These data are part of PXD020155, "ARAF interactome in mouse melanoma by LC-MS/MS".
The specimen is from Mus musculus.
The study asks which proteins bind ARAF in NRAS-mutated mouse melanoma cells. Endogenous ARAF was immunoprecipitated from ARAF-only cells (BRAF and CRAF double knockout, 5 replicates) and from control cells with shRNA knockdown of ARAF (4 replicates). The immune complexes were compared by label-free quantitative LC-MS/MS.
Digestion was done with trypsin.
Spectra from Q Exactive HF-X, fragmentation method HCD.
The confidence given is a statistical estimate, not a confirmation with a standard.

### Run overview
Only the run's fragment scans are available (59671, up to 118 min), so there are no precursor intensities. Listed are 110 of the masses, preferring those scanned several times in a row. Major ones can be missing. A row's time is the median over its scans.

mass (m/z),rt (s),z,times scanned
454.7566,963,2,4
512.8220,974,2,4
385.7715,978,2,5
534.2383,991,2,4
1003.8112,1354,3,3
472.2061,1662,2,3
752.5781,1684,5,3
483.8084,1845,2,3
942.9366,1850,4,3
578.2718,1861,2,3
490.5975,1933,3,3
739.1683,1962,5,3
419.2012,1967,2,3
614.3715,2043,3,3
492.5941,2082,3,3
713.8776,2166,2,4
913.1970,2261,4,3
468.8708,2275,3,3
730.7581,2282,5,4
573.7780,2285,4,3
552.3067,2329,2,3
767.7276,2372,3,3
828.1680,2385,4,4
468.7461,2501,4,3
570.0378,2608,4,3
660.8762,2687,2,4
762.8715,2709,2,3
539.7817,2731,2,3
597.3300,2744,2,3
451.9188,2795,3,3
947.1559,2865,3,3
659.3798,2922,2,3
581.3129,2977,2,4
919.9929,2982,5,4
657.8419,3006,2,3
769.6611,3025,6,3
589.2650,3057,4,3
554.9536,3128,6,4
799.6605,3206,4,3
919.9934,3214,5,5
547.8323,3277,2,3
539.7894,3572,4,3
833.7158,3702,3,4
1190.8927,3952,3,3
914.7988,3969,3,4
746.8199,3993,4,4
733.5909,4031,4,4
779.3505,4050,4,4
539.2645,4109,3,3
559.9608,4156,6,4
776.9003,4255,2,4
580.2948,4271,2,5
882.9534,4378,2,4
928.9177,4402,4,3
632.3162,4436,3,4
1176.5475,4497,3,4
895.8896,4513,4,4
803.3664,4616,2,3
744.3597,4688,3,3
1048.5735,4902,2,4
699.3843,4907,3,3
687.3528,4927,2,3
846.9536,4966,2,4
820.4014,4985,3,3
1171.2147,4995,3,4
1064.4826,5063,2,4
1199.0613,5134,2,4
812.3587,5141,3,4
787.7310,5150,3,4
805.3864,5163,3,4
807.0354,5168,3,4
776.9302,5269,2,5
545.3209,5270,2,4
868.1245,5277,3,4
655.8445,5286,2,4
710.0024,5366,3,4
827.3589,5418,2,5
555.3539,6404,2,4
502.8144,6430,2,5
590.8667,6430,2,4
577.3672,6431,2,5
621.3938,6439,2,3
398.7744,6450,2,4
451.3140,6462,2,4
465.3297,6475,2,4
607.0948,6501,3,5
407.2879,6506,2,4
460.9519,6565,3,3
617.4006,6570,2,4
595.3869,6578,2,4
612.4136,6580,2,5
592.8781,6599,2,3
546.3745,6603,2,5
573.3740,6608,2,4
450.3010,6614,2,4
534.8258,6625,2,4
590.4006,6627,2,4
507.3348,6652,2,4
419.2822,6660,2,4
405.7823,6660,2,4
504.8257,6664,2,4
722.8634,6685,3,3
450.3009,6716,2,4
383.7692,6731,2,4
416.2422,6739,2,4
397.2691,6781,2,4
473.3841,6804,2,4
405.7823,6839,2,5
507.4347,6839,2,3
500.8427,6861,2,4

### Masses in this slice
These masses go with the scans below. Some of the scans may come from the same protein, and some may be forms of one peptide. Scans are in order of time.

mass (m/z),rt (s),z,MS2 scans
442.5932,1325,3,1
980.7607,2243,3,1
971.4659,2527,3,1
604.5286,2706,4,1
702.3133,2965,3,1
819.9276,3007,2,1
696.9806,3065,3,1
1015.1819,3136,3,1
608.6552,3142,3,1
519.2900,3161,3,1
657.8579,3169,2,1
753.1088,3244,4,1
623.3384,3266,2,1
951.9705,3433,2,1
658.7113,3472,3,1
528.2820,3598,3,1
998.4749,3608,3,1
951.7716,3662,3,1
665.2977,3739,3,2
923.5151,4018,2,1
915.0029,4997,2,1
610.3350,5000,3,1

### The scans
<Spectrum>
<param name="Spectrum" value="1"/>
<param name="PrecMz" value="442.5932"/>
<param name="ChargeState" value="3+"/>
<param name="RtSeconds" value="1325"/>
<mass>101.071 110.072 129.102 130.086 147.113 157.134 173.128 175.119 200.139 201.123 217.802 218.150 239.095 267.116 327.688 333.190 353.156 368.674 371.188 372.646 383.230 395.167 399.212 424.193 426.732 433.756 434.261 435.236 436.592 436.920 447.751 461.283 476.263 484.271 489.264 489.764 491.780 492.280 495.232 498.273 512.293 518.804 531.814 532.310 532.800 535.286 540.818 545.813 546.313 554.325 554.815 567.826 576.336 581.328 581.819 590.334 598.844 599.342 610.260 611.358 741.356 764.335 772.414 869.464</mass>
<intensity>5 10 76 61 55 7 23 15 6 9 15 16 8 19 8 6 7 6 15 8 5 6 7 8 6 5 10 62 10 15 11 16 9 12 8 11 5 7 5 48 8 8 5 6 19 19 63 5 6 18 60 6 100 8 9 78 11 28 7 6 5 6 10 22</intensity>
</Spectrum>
Proposed sequence: QRNLPRETLAK, probability 0.99
Source protein: RNA-binding protein FXR1 (Fxr1, Q61584)
Marked peaks:
a1: 101.071
y1-H2O: 129.102
y1-NH3: 130.086
y1: 147.113
y2-H2O: 200.139
y2-NH3: 201.123
y2: 218.150
b6²⁺: 383.230
b3: 399.212
precursor-H2O³⁺: 436.592
precursor-NH3³⁺: 436.920
b7²⁺: 447.751
b8-H2O²⁺: 489.264
b8-NH3²⁺: 489.764
b8²⁺: 498.273
b4: 512.293
b9-H2O²⁺: 545.813
b9-H2O²⁺ iso1: 546.313
b9²⁺: 554.815
b10-H2O²⁺: 581.328
b10-NH3²⁺: 581.819
b10²⁺: 590.334

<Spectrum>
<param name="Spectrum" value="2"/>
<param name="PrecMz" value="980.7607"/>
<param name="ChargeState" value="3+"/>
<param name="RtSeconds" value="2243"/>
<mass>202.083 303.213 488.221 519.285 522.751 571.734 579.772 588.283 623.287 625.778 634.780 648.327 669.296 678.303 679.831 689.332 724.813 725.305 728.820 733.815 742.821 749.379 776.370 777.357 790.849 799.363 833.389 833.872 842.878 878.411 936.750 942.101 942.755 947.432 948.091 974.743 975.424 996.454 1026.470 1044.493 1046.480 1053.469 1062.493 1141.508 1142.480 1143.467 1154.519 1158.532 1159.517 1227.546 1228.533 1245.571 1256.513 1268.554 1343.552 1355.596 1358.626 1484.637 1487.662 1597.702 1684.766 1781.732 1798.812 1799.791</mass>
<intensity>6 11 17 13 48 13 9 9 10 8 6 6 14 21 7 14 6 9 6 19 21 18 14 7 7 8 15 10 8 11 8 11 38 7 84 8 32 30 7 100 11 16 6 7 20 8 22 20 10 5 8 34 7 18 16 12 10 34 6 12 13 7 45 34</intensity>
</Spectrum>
Proposed sequence: RGPNYTSGYGTNSELSNPS(ph)ETESERK, probability 0.98
Source protein: RNA-binding protein FXR1 (Fxr1, Q61584)
Marked peaks:
NS internal: 202.083
y2: 303.213
y4: 519.285
y9-H3PO4²⁺: 522.751
y9²⁺: 571.734
y10-H3PO4²⁺: 579.772
b5: 588.283
y11-H3PO4²⁺: 623.287
b12-H2O²⁺: 625.778
b12²⁺: 634.780
y5: 648.327
b13-H2O²⁺: 669.296
b13²⁺: 678.303
y12-H3PO4²⁺: 679.831
b6: 689.332
y12²⁺: 728.820
b14-H2O²⁺: 733.815
b14²⁺: 742.821
y6: 749.379
b7: 776.370
b15-NH3²⁺: 790.849
b15²⁺: 799.363
b8: 833.389
b16-H2O²⁺: 833.872
b16²⁺: 842.878
y7: 878.411
y8-H3PO4: 947.432
precursor-H3PO4³⁺: 948.091
precursor-H2O³⁺: 974.743
b9: 996.454
y9-H3PO4: 1044.493
b10: 1053.469
y9: 1142.480
b11: 1154.519
y10-H3PO4: 1158.532
y11-H3PO4: 1245.571
y10: 1256.513
b12: 1268.554
y11: 1343.552
b13: 1355.596
b14: 1484.637
b15: 1597.702
b16: 1684.766
b17: 1798.812

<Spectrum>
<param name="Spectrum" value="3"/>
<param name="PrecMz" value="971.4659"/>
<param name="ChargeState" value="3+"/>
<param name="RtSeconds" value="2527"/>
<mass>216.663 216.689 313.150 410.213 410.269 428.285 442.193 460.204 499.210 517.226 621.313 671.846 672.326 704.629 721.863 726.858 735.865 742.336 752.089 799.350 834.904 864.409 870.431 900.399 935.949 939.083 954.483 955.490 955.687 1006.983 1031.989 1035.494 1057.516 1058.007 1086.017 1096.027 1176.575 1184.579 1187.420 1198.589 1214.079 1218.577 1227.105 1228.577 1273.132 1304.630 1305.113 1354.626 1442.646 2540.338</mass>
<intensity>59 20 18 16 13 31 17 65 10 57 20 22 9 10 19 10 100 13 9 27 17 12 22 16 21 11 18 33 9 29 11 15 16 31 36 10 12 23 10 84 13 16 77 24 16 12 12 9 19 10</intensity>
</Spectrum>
Proposed sequence: RSRVEEPGGTATTQPTAMAATGPQGPGTGE, probability 0.90
Source protein: Forkhead box protein K1 (Foxk1, P42128)
Marked peaks:
PGGT internal: 313.150
y5-H2O: 442.193
y5: 460.204
y6-H2O: 499.210
y6: 517.226
b12²⁺: 621.313
b13²⁺: 671.846
b14-H2O²⁺: 726.858
b14²⁺: 735.865
y8: 742.336
y9: 799.350
b16²⁺: 834.904
b17²⁺: 870.431
y10: 900.399
b18²⁺: 935.949
b20²⁺: 1006.983
b21²⁺: 1057.516
b22²⁺: 1086.017
b24²⁺: 1198.589
b25-NH3²⁺: 1218.577
b25²⁺: 1227.105
y16: 1442.646

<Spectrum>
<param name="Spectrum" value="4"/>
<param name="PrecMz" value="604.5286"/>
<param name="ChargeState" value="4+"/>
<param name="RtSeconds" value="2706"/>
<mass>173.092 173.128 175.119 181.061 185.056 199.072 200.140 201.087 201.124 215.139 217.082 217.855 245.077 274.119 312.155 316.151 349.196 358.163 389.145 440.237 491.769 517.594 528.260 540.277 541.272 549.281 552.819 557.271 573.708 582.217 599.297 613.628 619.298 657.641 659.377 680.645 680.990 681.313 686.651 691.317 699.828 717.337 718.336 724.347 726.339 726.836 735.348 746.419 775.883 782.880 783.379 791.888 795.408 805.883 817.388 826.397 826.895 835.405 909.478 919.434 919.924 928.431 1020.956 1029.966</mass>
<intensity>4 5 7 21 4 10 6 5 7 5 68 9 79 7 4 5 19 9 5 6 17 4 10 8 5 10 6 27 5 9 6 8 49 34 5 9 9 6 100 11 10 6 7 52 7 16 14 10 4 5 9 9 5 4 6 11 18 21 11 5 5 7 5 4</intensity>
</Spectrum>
Proposed sequence: DELSDWSLAGEDDRETRHQR, probability 0.99
Source protein: RNA-binding protein FXR1 (Fxr1, Q61584)
Marked peaks:
LS-CO internal: 173.128
y1: 175.119
LS internal: 201.124
a2: 217.082
b2: 245.077
WS internal: 274.119
LSD internal: 316.151
y5²⁺: 349.196
b3: 358.163
SDW internal: 389.145
y3: 440.237
y7²⁺: 491.769
y13³⁺: 528.260
y8-H2O²⁺: 540.277
y8²⁺: 549.281
y14³⁺: 557.271
y15³⁺: 619.298
y16³⁺: 657.641
y17³⁺: 686.651
y11-NH3²⁺: 691.317
y11²⁺: 699.828
y18³⁺: 724.347
y12-H2O²⁺: 726.339
y12-NH3²⁺: 726.836
y12²⁺: 735.348
y13-H2O²⁺: 782.880
y13-NH3²⁺: 783.379
y13²⁺: 791.888
y14-H2O²⁺: 826.397
y14-NH3²⁺: 826.895
y14²⁺: 835.405
y15-H2O²⁺: 919.434
y15-NH3²⁺: 919.924
y17-NH3²⁺: 1020.956

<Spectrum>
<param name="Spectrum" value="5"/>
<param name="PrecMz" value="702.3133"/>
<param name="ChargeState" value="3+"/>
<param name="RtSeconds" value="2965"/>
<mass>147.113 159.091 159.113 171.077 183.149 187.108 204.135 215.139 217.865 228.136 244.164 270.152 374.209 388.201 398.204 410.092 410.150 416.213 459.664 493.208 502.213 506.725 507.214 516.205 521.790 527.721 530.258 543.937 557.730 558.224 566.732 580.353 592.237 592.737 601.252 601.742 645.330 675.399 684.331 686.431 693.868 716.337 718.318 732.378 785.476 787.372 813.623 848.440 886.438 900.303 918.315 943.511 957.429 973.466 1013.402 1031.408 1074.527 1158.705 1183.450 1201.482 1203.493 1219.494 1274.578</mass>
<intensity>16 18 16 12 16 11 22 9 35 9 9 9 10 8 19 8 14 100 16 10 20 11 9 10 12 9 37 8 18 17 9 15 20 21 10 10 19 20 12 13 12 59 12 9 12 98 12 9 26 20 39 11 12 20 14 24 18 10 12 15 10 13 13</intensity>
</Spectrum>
Proposed sequence: M(ox)SQSHEDSLTSVAWNPDGK, probability 0.99
Source protein: WD repeat-containing protein 26 (Wdr26, Q8C6G8)
Marked peaks:
y1: 147.113
Imm-W: 159.091
b2-CH4SO: 171.077
y2-NH3: 187.108
y2: 204.135
LT internal: 215.139
y4-H2O: 398.204
y4: 416.213
b8²⁺: 459.664
b9²⁺: 516.205
y5: 530.258
b10-H2O²⁺: 557.730
b10-NH3²⁺: 558.224
b10²⁺: 566.732
b11-H2O²⁺: 601.252
b11-NH3²⁺: 601.742
y6: 716.337
y7: 787.372
y8: 886.438
b8-H2O: 900.303
b8: 918.315
y9: 973.466
b9-H2O: 1013.402
b9: 1031.408
y10: 1074.527
b11-H2O: 1201.482
b11: 1219.494

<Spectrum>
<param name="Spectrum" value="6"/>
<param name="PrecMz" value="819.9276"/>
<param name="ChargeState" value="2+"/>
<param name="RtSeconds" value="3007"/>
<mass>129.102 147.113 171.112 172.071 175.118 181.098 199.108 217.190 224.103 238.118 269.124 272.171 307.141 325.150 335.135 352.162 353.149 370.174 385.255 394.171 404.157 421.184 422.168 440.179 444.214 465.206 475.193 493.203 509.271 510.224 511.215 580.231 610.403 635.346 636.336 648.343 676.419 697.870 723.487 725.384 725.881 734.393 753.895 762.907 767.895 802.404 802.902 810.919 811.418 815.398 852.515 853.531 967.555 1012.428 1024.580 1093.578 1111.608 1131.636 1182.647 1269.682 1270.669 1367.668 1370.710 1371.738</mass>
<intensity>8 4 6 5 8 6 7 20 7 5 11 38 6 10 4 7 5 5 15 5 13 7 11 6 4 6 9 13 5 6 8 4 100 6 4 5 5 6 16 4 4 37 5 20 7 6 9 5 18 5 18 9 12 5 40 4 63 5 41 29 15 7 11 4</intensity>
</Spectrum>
Proposed sequence: NGPTSASGDEIPKLPR, probability 0.99
Source protein: RNA-binding protein FXR1 (Fxr1, Q61584)
Marked peaks:
PT-CO internal: 171.112
b2: 172.071
y1: 175.118
PT-H2O internal: 181.098
PT internal: 199.108
b3: 269.124
y2: 272.171
b4-H2O: 352.162
b4-NH3: 353.149
b4: 370.174
y3: 385.255
b5-NH3: 440.179
b6-NH3: 511.215
y5: 610.403
y12²⁺: 635.346
y6: 723.487
y14-H2O²⁺: 725.384
y14-NH3²⁺: 725.881
y14²⁺: 734.393
y15-H2O²⁺: 753.895
y15²⁺: 762.907
precursor-H2O²⁺: 810.919
precursor-NH3²⁺: 811.418
y8: 967.555
b11-NH3: 1012.428
y9: 1024.580
y10: 1111.608
y11: 1182.647
y12: 1269.682
b14: 1367.668

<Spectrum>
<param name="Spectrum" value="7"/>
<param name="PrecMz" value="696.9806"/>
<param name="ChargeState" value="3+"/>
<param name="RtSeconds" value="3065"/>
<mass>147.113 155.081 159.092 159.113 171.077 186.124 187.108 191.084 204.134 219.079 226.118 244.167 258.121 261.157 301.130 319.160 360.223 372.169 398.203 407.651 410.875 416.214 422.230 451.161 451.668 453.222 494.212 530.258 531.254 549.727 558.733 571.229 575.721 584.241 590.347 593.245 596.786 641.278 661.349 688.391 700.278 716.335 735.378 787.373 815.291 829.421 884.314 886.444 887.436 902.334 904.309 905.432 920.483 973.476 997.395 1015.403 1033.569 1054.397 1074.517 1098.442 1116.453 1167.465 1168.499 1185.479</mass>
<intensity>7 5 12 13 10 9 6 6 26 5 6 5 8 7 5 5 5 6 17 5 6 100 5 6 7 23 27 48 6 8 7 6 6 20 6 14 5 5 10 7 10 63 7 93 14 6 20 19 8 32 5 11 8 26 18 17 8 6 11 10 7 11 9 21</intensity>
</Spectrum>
Against scan 5, this peptide measures about 16.00 Da lighter. Recurring here: that scan's y2, y4, y5, y6, y7, y8, y9 and y10. Shifted by that mass, divided by the ion's charge: that scan's b8 to 902.334, b8²⁺ to 451.668, b9 to 1015.403, b10²⁺ to 558.733.
Proposed sequence: MSQSHEDSLTSVAWNPDGK, probability 0.99
Source protein: WD repeat-containing protein 26 (Wdr26, Q8C6G8)
Marked peaks:
y1: 147.113
Imm-W: 159.092
y2-H2O: 186.124
y2-NH3: 187.108
a2: 191.084
y2: 204.134
b2: 219.079
AW internal: 258.121
WN internal: 301.130
y3: 319.160
AWN internal: 372.169
y4-H2O: 398.203
y4: 416.214
b8²⁺: 451.668
y5: 530.258
b10-H2O²⁺: 549.727
b10²⁺: 558.733
b5: 571.229
b11-H2O²⁺: 593.245
b6: 700.278
y6: 716.335
y7: 787.373
b7: 815.291
b8-H2O: 884.314
y8: 886.444
b8: 902.334
y9: 973.476
b9-H2O: 997.395
b9: 1015.403
y10: 1074.517
b10-H2O: 1098.442
b10: 1116.453
b11-H2O: 1185.479

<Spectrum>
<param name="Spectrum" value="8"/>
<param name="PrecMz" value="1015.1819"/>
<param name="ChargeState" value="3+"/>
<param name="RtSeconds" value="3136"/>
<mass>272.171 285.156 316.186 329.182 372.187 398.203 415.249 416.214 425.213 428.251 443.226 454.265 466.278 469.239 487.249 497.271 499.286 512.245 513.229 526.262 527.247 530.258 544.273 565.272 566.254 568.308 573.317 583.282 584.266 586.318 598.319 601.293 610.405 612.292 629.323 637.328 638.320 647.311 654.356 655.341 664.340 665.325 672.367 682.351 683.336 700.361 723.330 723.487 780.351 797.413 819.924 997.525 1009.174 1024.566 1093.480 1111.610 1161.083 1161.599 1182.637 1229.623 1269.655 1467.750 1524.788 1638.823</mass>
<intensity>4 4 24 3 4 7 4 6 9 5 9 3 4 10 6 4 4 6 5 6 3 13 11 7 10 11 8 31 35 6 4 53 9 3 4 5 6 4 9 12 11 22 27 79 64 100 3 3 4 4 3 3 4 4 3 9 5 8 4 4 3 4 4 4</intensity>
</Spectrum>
Against scan 6, this peptide measures about 1404.68 Da heavier. Recurring here: scan 6's y2, y5, y6, y9, y10, y11 and y12.
Proposed sequence: DVIEEHGPSEKAINGPTSASGDEIPKLPR, probability 0.90
Source protein: RNA-binding protein FXR1 (Fxr1, Q61584)
Marked peaks:
y2: 272.171
y5: 610.405
b6: 723.330
y6: 723.487
b7: 780.351
y16²⁺: 819.924
precursor-H2O³⁺: 1009.174
y9: 1024.566
b10: 1093.480
y10: 1111.610
y11: 1182.637
y24²⁺: 1229.623
y12: 1269.655
y15: 1524.788
y16: 1638.823

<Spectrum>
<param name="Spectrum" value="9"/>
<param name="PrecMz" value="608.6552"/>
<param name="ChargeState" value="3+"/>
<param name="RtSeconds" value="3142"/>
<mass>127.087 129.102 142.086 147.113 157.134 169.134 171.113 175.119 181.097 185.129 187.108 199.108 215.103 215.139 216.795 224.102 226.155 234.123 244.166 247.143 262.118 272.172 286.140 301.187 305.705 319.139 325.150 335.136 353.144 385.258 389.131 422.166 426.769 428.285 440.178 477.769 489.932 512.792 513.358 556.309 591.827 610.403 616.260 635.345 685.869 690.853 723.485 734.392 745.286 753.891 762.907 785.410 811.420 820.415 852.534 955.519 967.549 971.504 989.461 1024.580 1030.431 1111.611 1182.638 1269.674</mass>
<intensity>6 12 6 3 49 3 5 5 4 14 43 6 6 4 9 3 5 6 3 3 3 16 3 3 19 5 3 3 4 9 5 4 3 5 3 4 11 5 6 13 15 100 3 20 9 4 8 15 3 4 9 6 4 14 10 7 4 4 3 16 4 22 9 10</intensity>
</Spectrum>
Against scan 6, this peptide measures about 185.10 Da heavier. The peaks in common include that scan's y8, y9, y10, y11, y12, y12²⁺, y14²⁺ and y15²⁺.
Proposed sequence: AIN(deam)GPTSASGDEIPKLPR, probability 0.99
Source protein: RNA-binding protein FXR1 (Fxr1, Q61584)
Marked peaks:
a2: 157.134
PT-CO internal: 171.113
y1: 175.119
PT-H2O internal: 181.097
b2: 185.129
PT internal: 199.108
PK internal: 226.155
y2: 272.172
IN(deam)G internal: 286.140
y5²⁺: 305.705
y3: 385.258
SGDE internal: 389.131
y7²⁺: 426.769
y9²⁺: 512.792
y4: 513.358
y10²⁺: 556.309
y11²⁺: 591.827
y5: 610.403
y12²⁺: 635.345
y13²⁺: 685.869
y6: 723.485
y14²⁺: 734.392
y15-H2O²⁺: 753.891
y15²⁺: 762.907
y16-H2O²⁺: 811.420
y16²⁺: 820.415
y7: 852.534
y8: 967.549
y9: 1024.580
y10: 1111.611
y11: 1182.638
y12: 1269.674

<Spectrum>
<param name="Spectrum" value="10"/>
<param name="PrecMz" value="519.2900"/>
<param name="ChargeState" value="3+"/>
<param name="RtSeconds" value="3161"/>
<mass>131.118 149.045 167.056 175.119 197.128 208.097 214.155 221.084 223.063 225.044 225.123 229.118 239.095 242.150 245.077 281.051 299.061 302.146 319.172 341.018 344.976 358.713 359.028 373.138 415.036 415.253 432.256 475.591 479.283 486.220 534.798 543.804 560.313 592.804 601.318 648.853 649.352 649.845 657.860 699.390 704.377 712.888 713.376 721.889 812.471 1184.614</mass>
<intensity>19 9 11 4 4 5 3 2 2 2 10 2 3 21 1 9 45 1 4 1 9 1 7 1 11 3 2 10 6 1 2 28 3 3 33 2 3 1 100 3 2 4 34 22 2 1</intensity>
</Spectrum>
Proposed sequence: LQIDEQLRQIGSR, probability 0.99
Source protein: a variant or close relative of RNA-binding protein FXR1 (Fxr1, Q61584)
Marked peaks:
y1: 175.119
a2: 214.155
b2-NH3: 225.123
ID internal: 229.118
b2: 242.150
DE internal: 245.077
y3-NH3: 302.146
y3: 319.172
y6²⁺: 358.713
DEQ internal: 373.138
y7²⁺: 415.253
y4: 432.256
y8²⁺: 479.283
QIDE internal: 486.220
y9-H2O²⁺: 534.798
y9²⁺: 543.804
y5: 560.313
y10-NH3²⁺: 592.804
y10²⁺: 601.318
y11-H2O²⁺: 648.853
y11-NH3²⁺: 649.352
y11²⁺: 657.860
y6-NH3: 699.390
y12-H2O²⁺: 712.888
y12-NH3²⁺: 713.376
y12²⁺: 721.889
y7-NH3: 812.471

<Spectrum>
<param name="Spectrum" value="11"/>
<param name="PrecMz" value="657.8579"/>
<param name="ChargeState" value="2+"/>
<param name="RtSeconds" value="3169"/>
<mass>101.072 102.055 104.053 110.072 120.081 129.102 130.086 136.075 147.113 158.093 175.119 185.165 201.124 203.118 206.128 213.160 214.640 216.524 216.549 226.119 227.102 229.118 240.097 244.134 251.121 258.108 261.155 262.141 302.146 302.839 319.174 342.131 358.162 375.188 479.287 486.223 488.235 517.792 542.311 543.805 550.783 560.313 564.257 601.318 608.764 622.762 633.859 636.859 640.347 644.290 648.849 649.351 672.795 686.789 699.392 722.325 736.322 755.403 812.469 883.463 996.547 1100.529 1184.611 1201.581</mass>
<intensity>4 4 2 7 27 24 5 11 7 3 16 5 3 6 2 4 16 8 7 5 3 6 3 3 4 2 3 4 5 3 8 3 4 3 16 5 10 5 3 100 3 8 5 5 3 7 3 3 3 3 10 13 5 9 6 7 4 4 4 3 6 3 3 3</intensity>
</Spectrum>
Compared with scan 10, this peptide measures about 241.15 Da lighter. The peaks in common include scan 10's y1, y3, y5, y8²⁺, y9²⁺ and y10²⁺.
Proposed sequence: IDEQLRQIGSR, probability 0.99
Source protein: a variant or close relative of RNA-binding protein FXR1 (Fxr1, Q61584)
Marked peaks:
Imm-Q: 101.072
Imm-E: 102.055
y1-NH3: 158.093
y1: 175.119
a2: 201.124
b2: 229.118
EQ-H2O internal: 240.097
EQ internal: 258.108
y3-NH3: 302.146
y3: 319.174
b3: 358.162
y8²⁺: 479.287
b4: 486.223
y5-H2O: 542.311
y9²⁺: 543.805
y5: 560.313
y10²⁺: 601.318
precursor-H2O²⁺: 648.849
precursor-NH3²⁺: 649.351
y6-NH3: 699.392
b6: 755.403
y7-NH3: 812.469
b7: 883.463
b8: 996.547
y10-NH3: 1184.611

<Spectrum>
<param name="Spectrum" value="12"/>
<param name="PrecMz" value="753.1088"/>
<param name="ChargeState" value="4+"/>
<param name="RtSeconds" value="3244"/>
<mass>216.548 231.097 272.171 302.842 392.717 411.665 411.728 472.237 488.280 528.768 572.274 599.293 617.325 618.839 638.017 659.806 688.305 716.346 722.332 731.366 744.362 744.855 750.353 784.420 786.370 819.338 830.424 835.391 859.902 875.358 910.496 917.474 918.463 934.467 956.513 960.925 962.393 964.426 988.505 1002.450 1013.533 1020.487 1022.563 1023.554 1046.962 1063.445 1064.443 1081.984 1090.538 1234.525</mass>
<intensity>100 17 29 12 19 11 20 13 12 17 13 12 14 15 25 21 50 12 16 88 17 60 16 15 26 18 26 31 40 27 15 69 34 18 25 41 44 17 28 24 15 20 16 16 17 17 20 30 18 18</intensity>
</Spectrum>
Proposed sequence: RRTDEDAVLM(ox)DGLTESDTASVNENGLGK, probability 0.90
Source protein: a variant or close relative of RNA-binding protein FXR1 (Fxr1, Q61584)
Marked peaks:
TE internal: 231.097
b8²⁺: 472.237
y5: 488.280
b9²⁺: 528.768
y6: 617.325
b11²⁺: 659.806
b12²⁺: 688.305
y7: 731.366
b13²⁺: 744.855
b14-H2O²⁺: 786.370
y8: 830.424
b15²⁺: 859.902
y9: 917.474
b17²⁺: 960.925
y10: 988.505
b18-H2O²⁺: 1002.450
b19²⁺: 1046.962
b20-NH3²⁺: 1081.984

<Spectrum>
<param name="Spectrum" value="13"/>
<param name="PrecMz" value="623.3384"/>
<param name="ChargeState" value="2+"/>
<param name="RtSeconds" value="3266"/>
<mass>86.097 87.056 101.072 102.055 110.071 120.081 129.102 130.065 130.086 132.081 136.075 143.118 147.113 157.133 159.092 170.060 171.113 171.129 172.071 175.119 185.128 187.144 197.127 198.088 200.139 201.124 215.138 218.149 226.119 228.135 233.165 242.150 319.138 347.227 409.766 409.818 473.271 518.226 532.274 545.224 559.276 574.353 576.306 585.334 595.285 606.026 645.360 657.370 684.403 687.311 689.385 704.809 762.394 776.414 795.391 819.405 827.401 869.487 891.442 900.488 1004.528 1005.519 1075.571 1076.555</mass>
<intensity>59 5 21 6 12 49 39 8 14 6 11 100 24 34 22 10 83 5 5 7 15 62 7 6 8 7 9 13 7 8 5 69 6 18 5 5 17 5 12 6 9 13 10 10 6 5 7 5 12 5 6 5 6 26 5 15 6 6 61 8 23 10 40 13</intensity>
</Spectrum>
Proposed sequence: AVALDSDNISLK, probability 0.99
Source protein: Neuron navigator 1 (Nav1, A0A589P973)
Marked peaks:
Imm-L/I: 86.097
Imm-N: 87.056
y1-H2O: 129.102
y1-NH3: 130.086
a2: 143.118
y1: 147.113
AL-CO internal: 157.133
b2: 171.113
AL internal: 185.128
NI-CO internal: 200.139
IS internal: 201.124
NI internal: 228.135
b3: 242.150
y3: 347.227
y5: 574.353
y6: 689.385
y7: 776.414
y8: 891.442
y9: 1004.528
y10: 1075.571
Likely also present: RLDVTVQSFGWSDRAK [z=3] - y2 218.149, y5 576.306, b5 585.334, b6 684.403, y6 762.394

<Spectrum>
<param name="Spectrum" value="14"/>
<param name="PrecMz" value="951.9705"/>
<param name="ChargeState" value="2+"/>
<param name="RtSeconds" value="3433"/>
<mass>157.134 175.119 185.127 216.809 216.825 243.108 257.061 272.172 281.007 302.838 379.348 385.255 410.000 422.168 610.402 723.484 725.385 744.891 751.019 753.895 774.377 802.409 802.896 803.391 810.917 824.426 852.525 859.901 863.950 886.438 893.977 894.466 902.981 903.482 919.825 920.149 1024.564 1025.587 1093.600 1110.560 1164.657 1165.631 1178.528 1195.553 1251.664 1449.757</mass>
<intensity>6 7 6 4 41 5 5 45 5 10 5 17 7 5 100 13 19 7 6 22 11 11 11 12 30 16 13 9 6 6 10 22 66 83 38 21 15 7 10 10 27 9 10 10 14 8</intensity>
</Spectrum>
Compared with scan 9, this peptide measures about 78.98 Da heavier. The peaks in common include scan 9's b2, y1, y2, y3, y5, y6, y7 and y9. Shifted by that mass, divided by the ion's charge: that scan's y16²⁺ to 859.901.
Proposed sequence: AINGPTSAS(ph)GDEIPKLPR, probability 0.85; else AINGPTS(ph)ASGDEIPKLPR, probability 0.15
Source protein: RNA-binding protein FXR1 (Fxr1, Q61584)
Marked peaks, taking the likeliest candidate:
a2: 157.134
y1: 175.119
b2: 185.127
y2: 272.172
y3: 385.255
y5: 610.402
y6: 723.484
y14-H3PO4²⁺: 725.385
y15-H3PO4²⁺: 753.895
y14²⁺: 774.377
y15²⁺: 802.896
y15²⁺ iso1: 803.391
y16-H3PO4²⁺: 810.917
y7: 852.525
y16²⁺: 859.901
precursor-H3PO4²⁺: 902.981
precursor-H3PO4²⁺ iso1: 903.482
y9: 1024.564
y10-H3PO4: 1093.600
b13-H3PO4: 1195.553
y12-H3PO4: 1251.664
y14-H3PO4: 1449.757

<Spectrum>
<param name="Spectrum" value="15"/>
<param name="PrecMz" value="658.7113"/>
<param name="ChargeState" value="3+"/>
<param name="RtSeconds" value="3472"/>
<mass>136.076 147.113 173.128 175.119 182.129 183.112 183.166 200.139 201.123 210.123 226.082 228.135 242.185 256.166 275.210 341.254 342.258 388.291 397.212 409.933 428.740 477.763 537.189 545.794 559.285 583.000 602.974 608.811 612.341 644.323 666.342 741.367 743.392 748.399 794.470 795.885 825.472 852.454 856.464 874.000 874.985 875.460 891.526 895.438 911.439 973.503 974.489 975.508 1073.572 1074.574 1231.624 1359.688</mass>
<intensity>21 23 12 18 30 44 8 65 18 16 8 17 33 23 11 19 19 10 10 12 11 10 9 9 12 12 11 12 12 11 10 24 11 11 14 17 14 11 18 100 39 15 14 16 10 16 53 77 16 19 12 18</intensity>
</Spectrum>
Proposed sequence: QVPFNEVRLPPPPDIKK, probability 0.90
Source protein: RNA-binding protein FXR1 (Fxr1, Q61584)
Marked peaks:
y1: 147.113
a2: 200.139
b2-H2O: 210.123
b2: 228.135
y2: 275.210
y3: 388.291
y15³⁺: 583.000
y7: 794.470
y14²⁺: 825.472
y15²⁺: 874.000
y8: 891.526

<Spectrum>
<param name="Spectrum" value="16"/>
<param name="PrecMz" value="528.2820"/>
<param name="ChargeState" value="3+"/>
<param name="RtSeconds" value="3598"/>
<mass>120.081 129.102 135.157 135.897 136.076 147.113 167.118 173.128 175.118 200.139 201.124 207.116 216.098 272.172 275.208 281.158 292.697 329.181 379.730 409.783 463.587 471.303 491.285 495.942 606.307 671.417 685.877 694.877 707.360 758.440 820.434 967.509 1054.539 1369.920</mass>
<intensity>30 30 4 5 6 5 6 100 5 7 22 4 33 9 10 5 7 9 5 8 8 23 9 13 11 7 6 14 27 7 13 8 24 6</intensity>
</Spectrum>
Proposed sequence: SLTNLSFLTDSEKK, probability 0.99
Source protein: Neuron navigator 1 (Nav1, A0A589P973)
Marked peaks:
Imm-F: 120.081
y1-H2O: 129.102
y1: 147.113
a2: 173.128
b2: 201.124
TN internal: 216.098
y2: 275.208
LTN internal: 329.181
y4: 491.285
y5: 606.307
y6: 707.360
y7: 820.434
y8: 967.509
y9: 1054.539

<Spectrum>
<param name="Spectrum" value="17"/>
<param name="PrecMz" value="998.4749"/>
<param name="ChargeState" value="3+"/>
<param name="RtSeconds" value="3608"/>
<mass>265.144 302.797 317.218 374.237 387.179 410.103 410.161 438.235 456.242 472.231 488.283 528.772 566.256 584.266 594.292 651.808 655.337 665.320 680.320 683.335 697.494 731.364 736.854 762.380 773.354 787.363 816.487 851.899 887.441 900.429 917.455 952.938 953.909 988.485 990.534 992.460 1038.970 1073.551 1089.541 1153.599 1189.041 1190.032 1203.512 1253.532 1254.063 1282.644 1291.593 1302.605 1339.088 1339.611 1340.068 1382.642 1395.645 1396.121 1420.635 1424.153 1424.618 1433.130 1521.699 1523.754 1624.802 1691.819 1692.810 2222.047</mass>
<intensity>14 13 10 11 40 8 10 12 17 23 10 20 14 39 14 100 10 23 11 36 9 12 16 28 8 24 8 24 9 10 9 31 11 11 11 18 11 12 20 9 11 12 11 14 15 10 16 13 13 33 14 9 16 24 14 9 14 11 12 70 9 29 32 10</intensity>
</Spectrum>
Compared with scan 12, this peptide measures about 16.00 Da lighter. Shared peaks include that scan's b8²⁺, b9²⁺, y5, y7, y9 and y10. Shifted by that mass, divided by the ion's charge: scan 12's b11²⁺ to 651.808, b12²⁺ to 680.320, b13²⁺ to 736.854, b15²⁺ to 851.899, b17²⁺ to 952.938.
Proposed sequence: RRTDEDAVLMDGLTESDTASVNENGLGK, probability 0.99
Source protein: a variant or close relative of RNA-binding protein FXR1 (Fxr1, Q61584)
Marked peaks:
b4²⁺: 265.144
y3: 317.218
y4: 374.237
b6²⁺: 387.179
b8²⁺: 472.231
y5: 488.283
b9²⁺: 528.772
b10²⁺: 594.292
b11²⁺: 651.808
b12²⁺: 680.320
y7: 731.364
b13²⁺: 736.854
b6: 773.354
b15²⁺: 851.899
y9-NH3: 900.429
y9: 917.455
b17²⁺: 952.938
y10: 988.485
precursor-H2O³⁺: 992.460
b19²⁺: 1038.970
y11: 1089.541
b22²⁺: 1189.041
y13: 1291.593
b11: 1302.605
b25²⁺: 1339.088
b26²⁺: 1395.645
y14: 1420.635
b27²⁺: 1424.153
y15: 1521.699
y17: 1691.819
y17 iso1: 1692.810

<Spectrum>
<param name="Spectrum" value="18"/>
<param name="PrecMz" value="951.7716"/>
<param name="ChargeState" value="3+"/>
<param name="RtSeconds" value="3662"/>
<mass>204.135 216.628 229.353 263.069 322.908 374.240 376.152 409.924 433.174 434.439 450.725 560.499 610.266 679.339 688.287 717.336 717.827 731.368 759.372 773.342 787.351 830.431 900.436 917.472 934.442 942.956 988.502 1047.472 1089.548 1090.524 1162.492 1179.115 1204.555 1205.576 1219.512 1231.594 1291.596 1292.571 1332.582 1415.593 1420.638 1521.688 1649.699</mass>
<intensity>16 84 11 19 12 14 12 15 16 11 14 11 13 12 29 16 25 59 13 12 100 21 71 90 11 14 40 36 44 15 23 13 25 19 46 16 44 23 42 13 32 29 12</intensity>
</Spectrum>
Against scan 12, the neutral mass is about 156.11 Da lighter. Recurring here: scan 12's y7, y8, y9 and y10.
Proposed sequence: RTDEDAVLM(ox)DGLTESDTASVNENGLGK, probability 0.99
Source protein: a variant or close relative of RNA-binding protein FXR1 (Fxr1, Q61584)
Marked peaks:
y2: 204.135
M(ox)D internal: 263.069
y4: 374.240
LM(ox)D internal: 376.152
LM(ox)DG internal: 433.174
b8²⁺: 450.725
b11²⁺: 610.266
b6: 688.287
b13²⁺: 717.336
y7: 731.368
b14-NH3²⁺: 773.342
b7: 787.351
y8: 830.431
b8: 900.436
y9: 917.472
y10: 988.502
b9: 1047.472
y11: 1089.548
b10: 1162.492
b11: 1219.512
y13: 1291.596
y14: 1420.638
y15: 1521.688

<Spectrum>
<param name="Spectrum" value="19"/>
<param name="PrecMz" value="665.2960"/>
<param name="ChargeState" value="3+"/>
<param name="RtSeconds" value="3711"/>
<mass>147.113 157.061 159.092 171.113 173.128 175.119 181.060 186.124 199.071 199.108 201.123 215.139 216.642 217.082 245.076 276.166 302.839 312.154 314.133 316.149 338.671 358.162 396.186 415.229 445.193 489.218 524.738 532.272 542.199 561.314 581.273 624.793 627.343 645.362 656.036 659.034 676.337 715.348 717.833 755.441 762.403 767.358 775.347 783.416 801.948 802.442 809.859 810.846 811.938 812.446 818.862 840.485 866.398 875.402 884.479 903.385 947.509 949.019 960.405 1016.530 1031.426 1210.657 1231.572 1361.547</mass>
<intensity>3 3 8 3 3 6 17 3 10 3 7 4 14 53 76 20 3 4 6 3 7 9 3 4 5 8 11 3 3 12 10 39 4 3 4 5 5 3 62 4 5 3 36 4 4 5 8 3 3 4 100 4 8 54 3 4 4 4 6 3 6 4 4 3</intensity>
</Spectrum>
Relative to scan 4, this peptide measures about 421.22 Da lighter. Shared peaks include scan 4's b2, b3 and y1. Shifted by that mass, divided by the ion's charge: that scan's y8²⁺ to 338.671 (y5²⁺ here), y11²⁺ to 489.218 (y8²⁺ here), y12²⁺ to 524.738 (y9²⁺ here), y13²⁺ to 581.273 (y10²⁺ here), y14²⁺ to 624.793 (y11²⁺ here).
Proposed sequence: DELSDWSLAGEDDRETR, probability 0.99
Source protein: RNA-binding protein FXR1 (Fxr1, Q61584)
Marked peaks:
Imm-W: 159.092
LS-CO internal: 173.128
y1: 175.119
LS internal: 201.123
a2: 217.082
b2: 245.076
y2: 276.166
LSD internal: 316.149
y5²⁺: 338.671
b3: 358.162
y6²⁺: 396.186
b4: 445.193
y8²⁺: 489.218
y9²⁺: 524.738
y4: 561.314
y10²⁺: 581.273
y11²⁺: 624.793
y5: 676.337
y12²⁺: 717.833
y13²⁺: 775.347
y14-H2O²⁺: 809.859
y14²⁺: 818.862
y15-H2O²⁺: 866.398
y15²⁺: 875.402
y7-NH3: 903.385
y8-NH3: 960.405

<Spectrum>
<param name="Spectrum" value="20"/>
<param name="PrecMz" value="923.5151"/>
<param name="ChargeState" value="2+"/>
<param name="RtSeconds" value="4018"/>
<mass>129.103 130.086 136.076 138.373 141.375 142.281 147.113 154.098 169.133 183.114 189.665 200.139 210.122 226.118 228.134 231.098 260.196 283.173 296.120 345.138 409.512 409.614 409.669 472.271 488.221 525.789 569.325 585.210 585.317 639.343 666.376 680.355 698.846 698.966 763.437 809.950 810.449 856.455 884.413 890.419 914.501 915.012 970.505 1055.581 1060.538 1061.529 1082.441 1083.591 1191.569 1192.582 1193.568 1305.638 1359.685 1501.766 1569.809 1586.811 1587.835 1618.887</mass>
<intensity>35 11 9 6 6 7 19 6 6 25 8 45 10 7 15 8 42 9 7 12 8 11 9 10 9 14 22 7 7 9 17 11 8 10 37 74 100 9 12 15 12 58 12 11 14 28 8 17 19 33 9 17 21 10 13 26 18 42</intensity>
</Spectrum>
Relative to scan 15, this peptide measures about 128.10 Da lighter. Shared peaks include that scan's b2 and y1. Moved by the same mass, divided by the ion's charge: scan 15's y3 to 260.196 (y2 here), y7 to 666.376 (y6 here), y8 to 763.437 (y7 here), y15²⁺ to 809.950 (y14²⁺ here).
Proposed sequence: QVPFNEVRLPPPPDIK, probability 0.99
Source protein: RNA-binding protein FXR1 (Fxr1, Q61584)
Marked peaks:
y1-H2O: 129.103
y1-NH3: 130.086
y1: 147.113
a2: 200.139
b2-H2O: 210.122
b2: 228.134
y2: 260.196
y4: 472.271
y5: 569.325
b11²⁺: 639.343
y6: 666.376
y7: 763.437
y14²⁺: 809.950
y14²⁺ iso1: 810.449
precursor-H2O²⁺: 914.501
precursor-NH3²⁺: 915.012
b8: 970.505
b9: 1083.591
b14-NH3: 1569.809
b14: 1586.811
y14: 1618.887

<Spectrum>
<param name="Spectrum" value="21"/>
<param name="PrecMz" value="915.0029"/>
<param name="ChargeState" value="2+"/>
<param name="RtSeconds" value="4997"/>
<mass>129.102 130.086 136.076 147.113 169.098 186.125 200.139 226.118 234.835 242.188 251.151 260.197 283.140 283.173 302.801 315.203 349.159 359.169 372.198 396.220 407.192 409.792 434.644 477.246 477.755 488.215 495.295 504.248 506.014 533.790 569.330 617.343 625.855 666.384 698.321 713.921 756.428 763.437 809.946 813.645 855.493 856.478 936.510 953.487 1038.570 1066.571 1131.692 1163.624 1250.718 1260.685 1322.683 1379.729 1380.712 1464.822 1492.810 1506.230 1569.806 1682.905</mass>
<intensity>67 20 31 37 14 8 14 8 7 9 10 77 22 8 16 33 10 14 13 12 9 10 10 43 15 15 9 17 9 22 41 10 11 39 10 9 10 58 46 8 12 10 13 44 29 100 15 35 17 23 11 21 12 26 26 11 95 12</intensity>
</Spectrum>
Relative to scan 20, this peptide measures about 17.02 Da lighter. The peaks in common include scan 20's y1, y2, y5, y6, y7 and y14²⁺. Moved by the same mass: that scan's b8 to 953.487, b9 to 1066.571, b14 to 1569.806.
Proposed sequence: (pyro)-QVPFNEVRLPPPPDIK, probability 0.99
Source protein: RNA-binding protein FXR1 (Fxr1, Q61584)
Marked peaks:
y1-H2O: 129.102
y1-NH3: 130.086
y1: 147.113
y2-H2O: 242.188
y2: 260.197
PPPD internal: 407.192
b8²⁺: 477.246
PFNE internal: 488.215
PPPPD internal: 504.248
b9²⁺: 533.790
y5: 569.330
y6: 666.384
b6: 698.321
y7: 763.437
y14²⁺: 809.946
b8: 953.487
a9: 1038.570
b9: 1066.571
y10: 1131.692
b10: 1163.624
b11: 1260.685
b14: 1569.806
b15: 1682.905

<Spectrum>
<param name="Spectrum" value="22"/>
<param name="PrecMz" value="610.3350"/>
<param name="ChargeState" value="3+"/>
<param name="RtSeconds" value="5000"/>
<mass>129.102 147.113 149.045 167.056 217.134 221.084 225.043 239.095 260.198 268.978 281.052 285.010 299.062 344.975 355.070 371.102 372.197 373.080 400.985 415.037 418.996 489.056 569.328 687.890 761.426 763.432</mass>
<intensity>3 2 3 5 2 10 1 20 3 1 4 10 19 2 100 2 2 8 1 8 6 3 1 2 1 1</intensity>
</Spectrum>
The same neutral mass as scan 21, in a different charge state and at about the same time. Recurring here: that scan's y1, y2, y5 and y7.
Proposed sequence: (pyro)-QVPFNEVRLPPPPDIK, probability 0.90
Source protein: RNA-binding protein FXR1 (Fxr1, Q61584)
Marked peaks:
y1-H2O: 129.102
y1: 147.113
y2: 260.198
y5: 569.328
y12²⁺: 687.890
y13²⁺: 761.426
y7: 763.432

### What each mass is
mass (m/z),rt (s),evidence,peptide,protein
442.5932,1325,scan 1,QRNLPRETLAK,Fxr1
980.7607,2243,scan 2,RGPNYTSGYGTNSELSNPS(ph)ETESERK,Fxr1
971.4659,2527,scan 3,RSRVEEPGGTATTQPTAMAATGPQGPGTGE,Foxk1
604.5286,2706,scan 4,DELSDWSLAGEDDRETRHQR,Fxr1
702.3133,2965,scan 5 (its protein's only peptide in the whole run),M(ox)SQSHEDSLTSVAWNPDGK,Wdr26 (rests on one peptide)
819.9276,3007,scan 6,NGPTSASGDEIPKLPR,Fxr1
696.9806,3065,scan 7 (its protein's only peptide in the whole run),MSQSHEDSLTSVAWNPDGK,Wdr26 (rests on one peptide)
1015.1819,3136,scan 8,DVIEEHGPSEKAINGPTSASGDEIPKLPR,Fxr1
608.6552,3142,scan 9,AIN(deam)GPTSASGDEIPKLPR,Fxr1
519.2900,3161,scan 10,LQIDEQLRQIGSR,a variant or close relative of Fxr1
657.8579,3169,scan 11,IDEQLRQIGSR,a variant or close relative of Fxr1
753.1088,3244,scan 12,RRTDEDAVLM(ox)DGLTESDTASVNENGLGK,a variant or close relative of Fxr1
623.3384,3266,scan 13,AVALDSDNISLK,Nav1
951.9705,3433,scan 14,AINGPTSAS(ph)GDEIPKLPR (site uncertain),Fxr1
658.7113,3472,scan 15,QVPFNEVRLPPPPDIKK,Fxr1
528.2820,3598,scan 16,SLTNLSFLTDSEKK,Nav1
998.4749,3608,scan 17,RRTDEDAVLMDGLTESDTASVNENGLGK,a variant or close relative of Fxr1
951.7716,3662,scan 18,RTDEDAVLM(ox)DGLTESDTASVNENGLGK,a variant or close relative of Fxr1
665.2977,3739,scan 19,DELSDWSLAGEDDRETR,Fxr1
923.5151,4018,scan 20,QVPFNEVRLPPPPDIK,Fxr1
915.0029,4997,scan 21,(pyro)-QVPFNEVRLPPPPDIK,Fxr1
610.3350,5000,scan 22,(pyro)-QVPFNEVRLPPPPDIK,Fxr1

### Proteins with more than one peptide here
- Scans 1, 2, 4, 6, 8, 9, 10, 11, 12, 14, 15, 17, 18, 19, 20, 21 and 22: 13 peptides of RNA-binding protein FXR1 (Fxr1, Q61584) or of its close relatives.
- Scans 13 and 16: 2 peptides of Neuron navigator 1 (Nav1, A0A589P973). These scans cover residues 376-389 and 1030-1041 of its 2098 residues.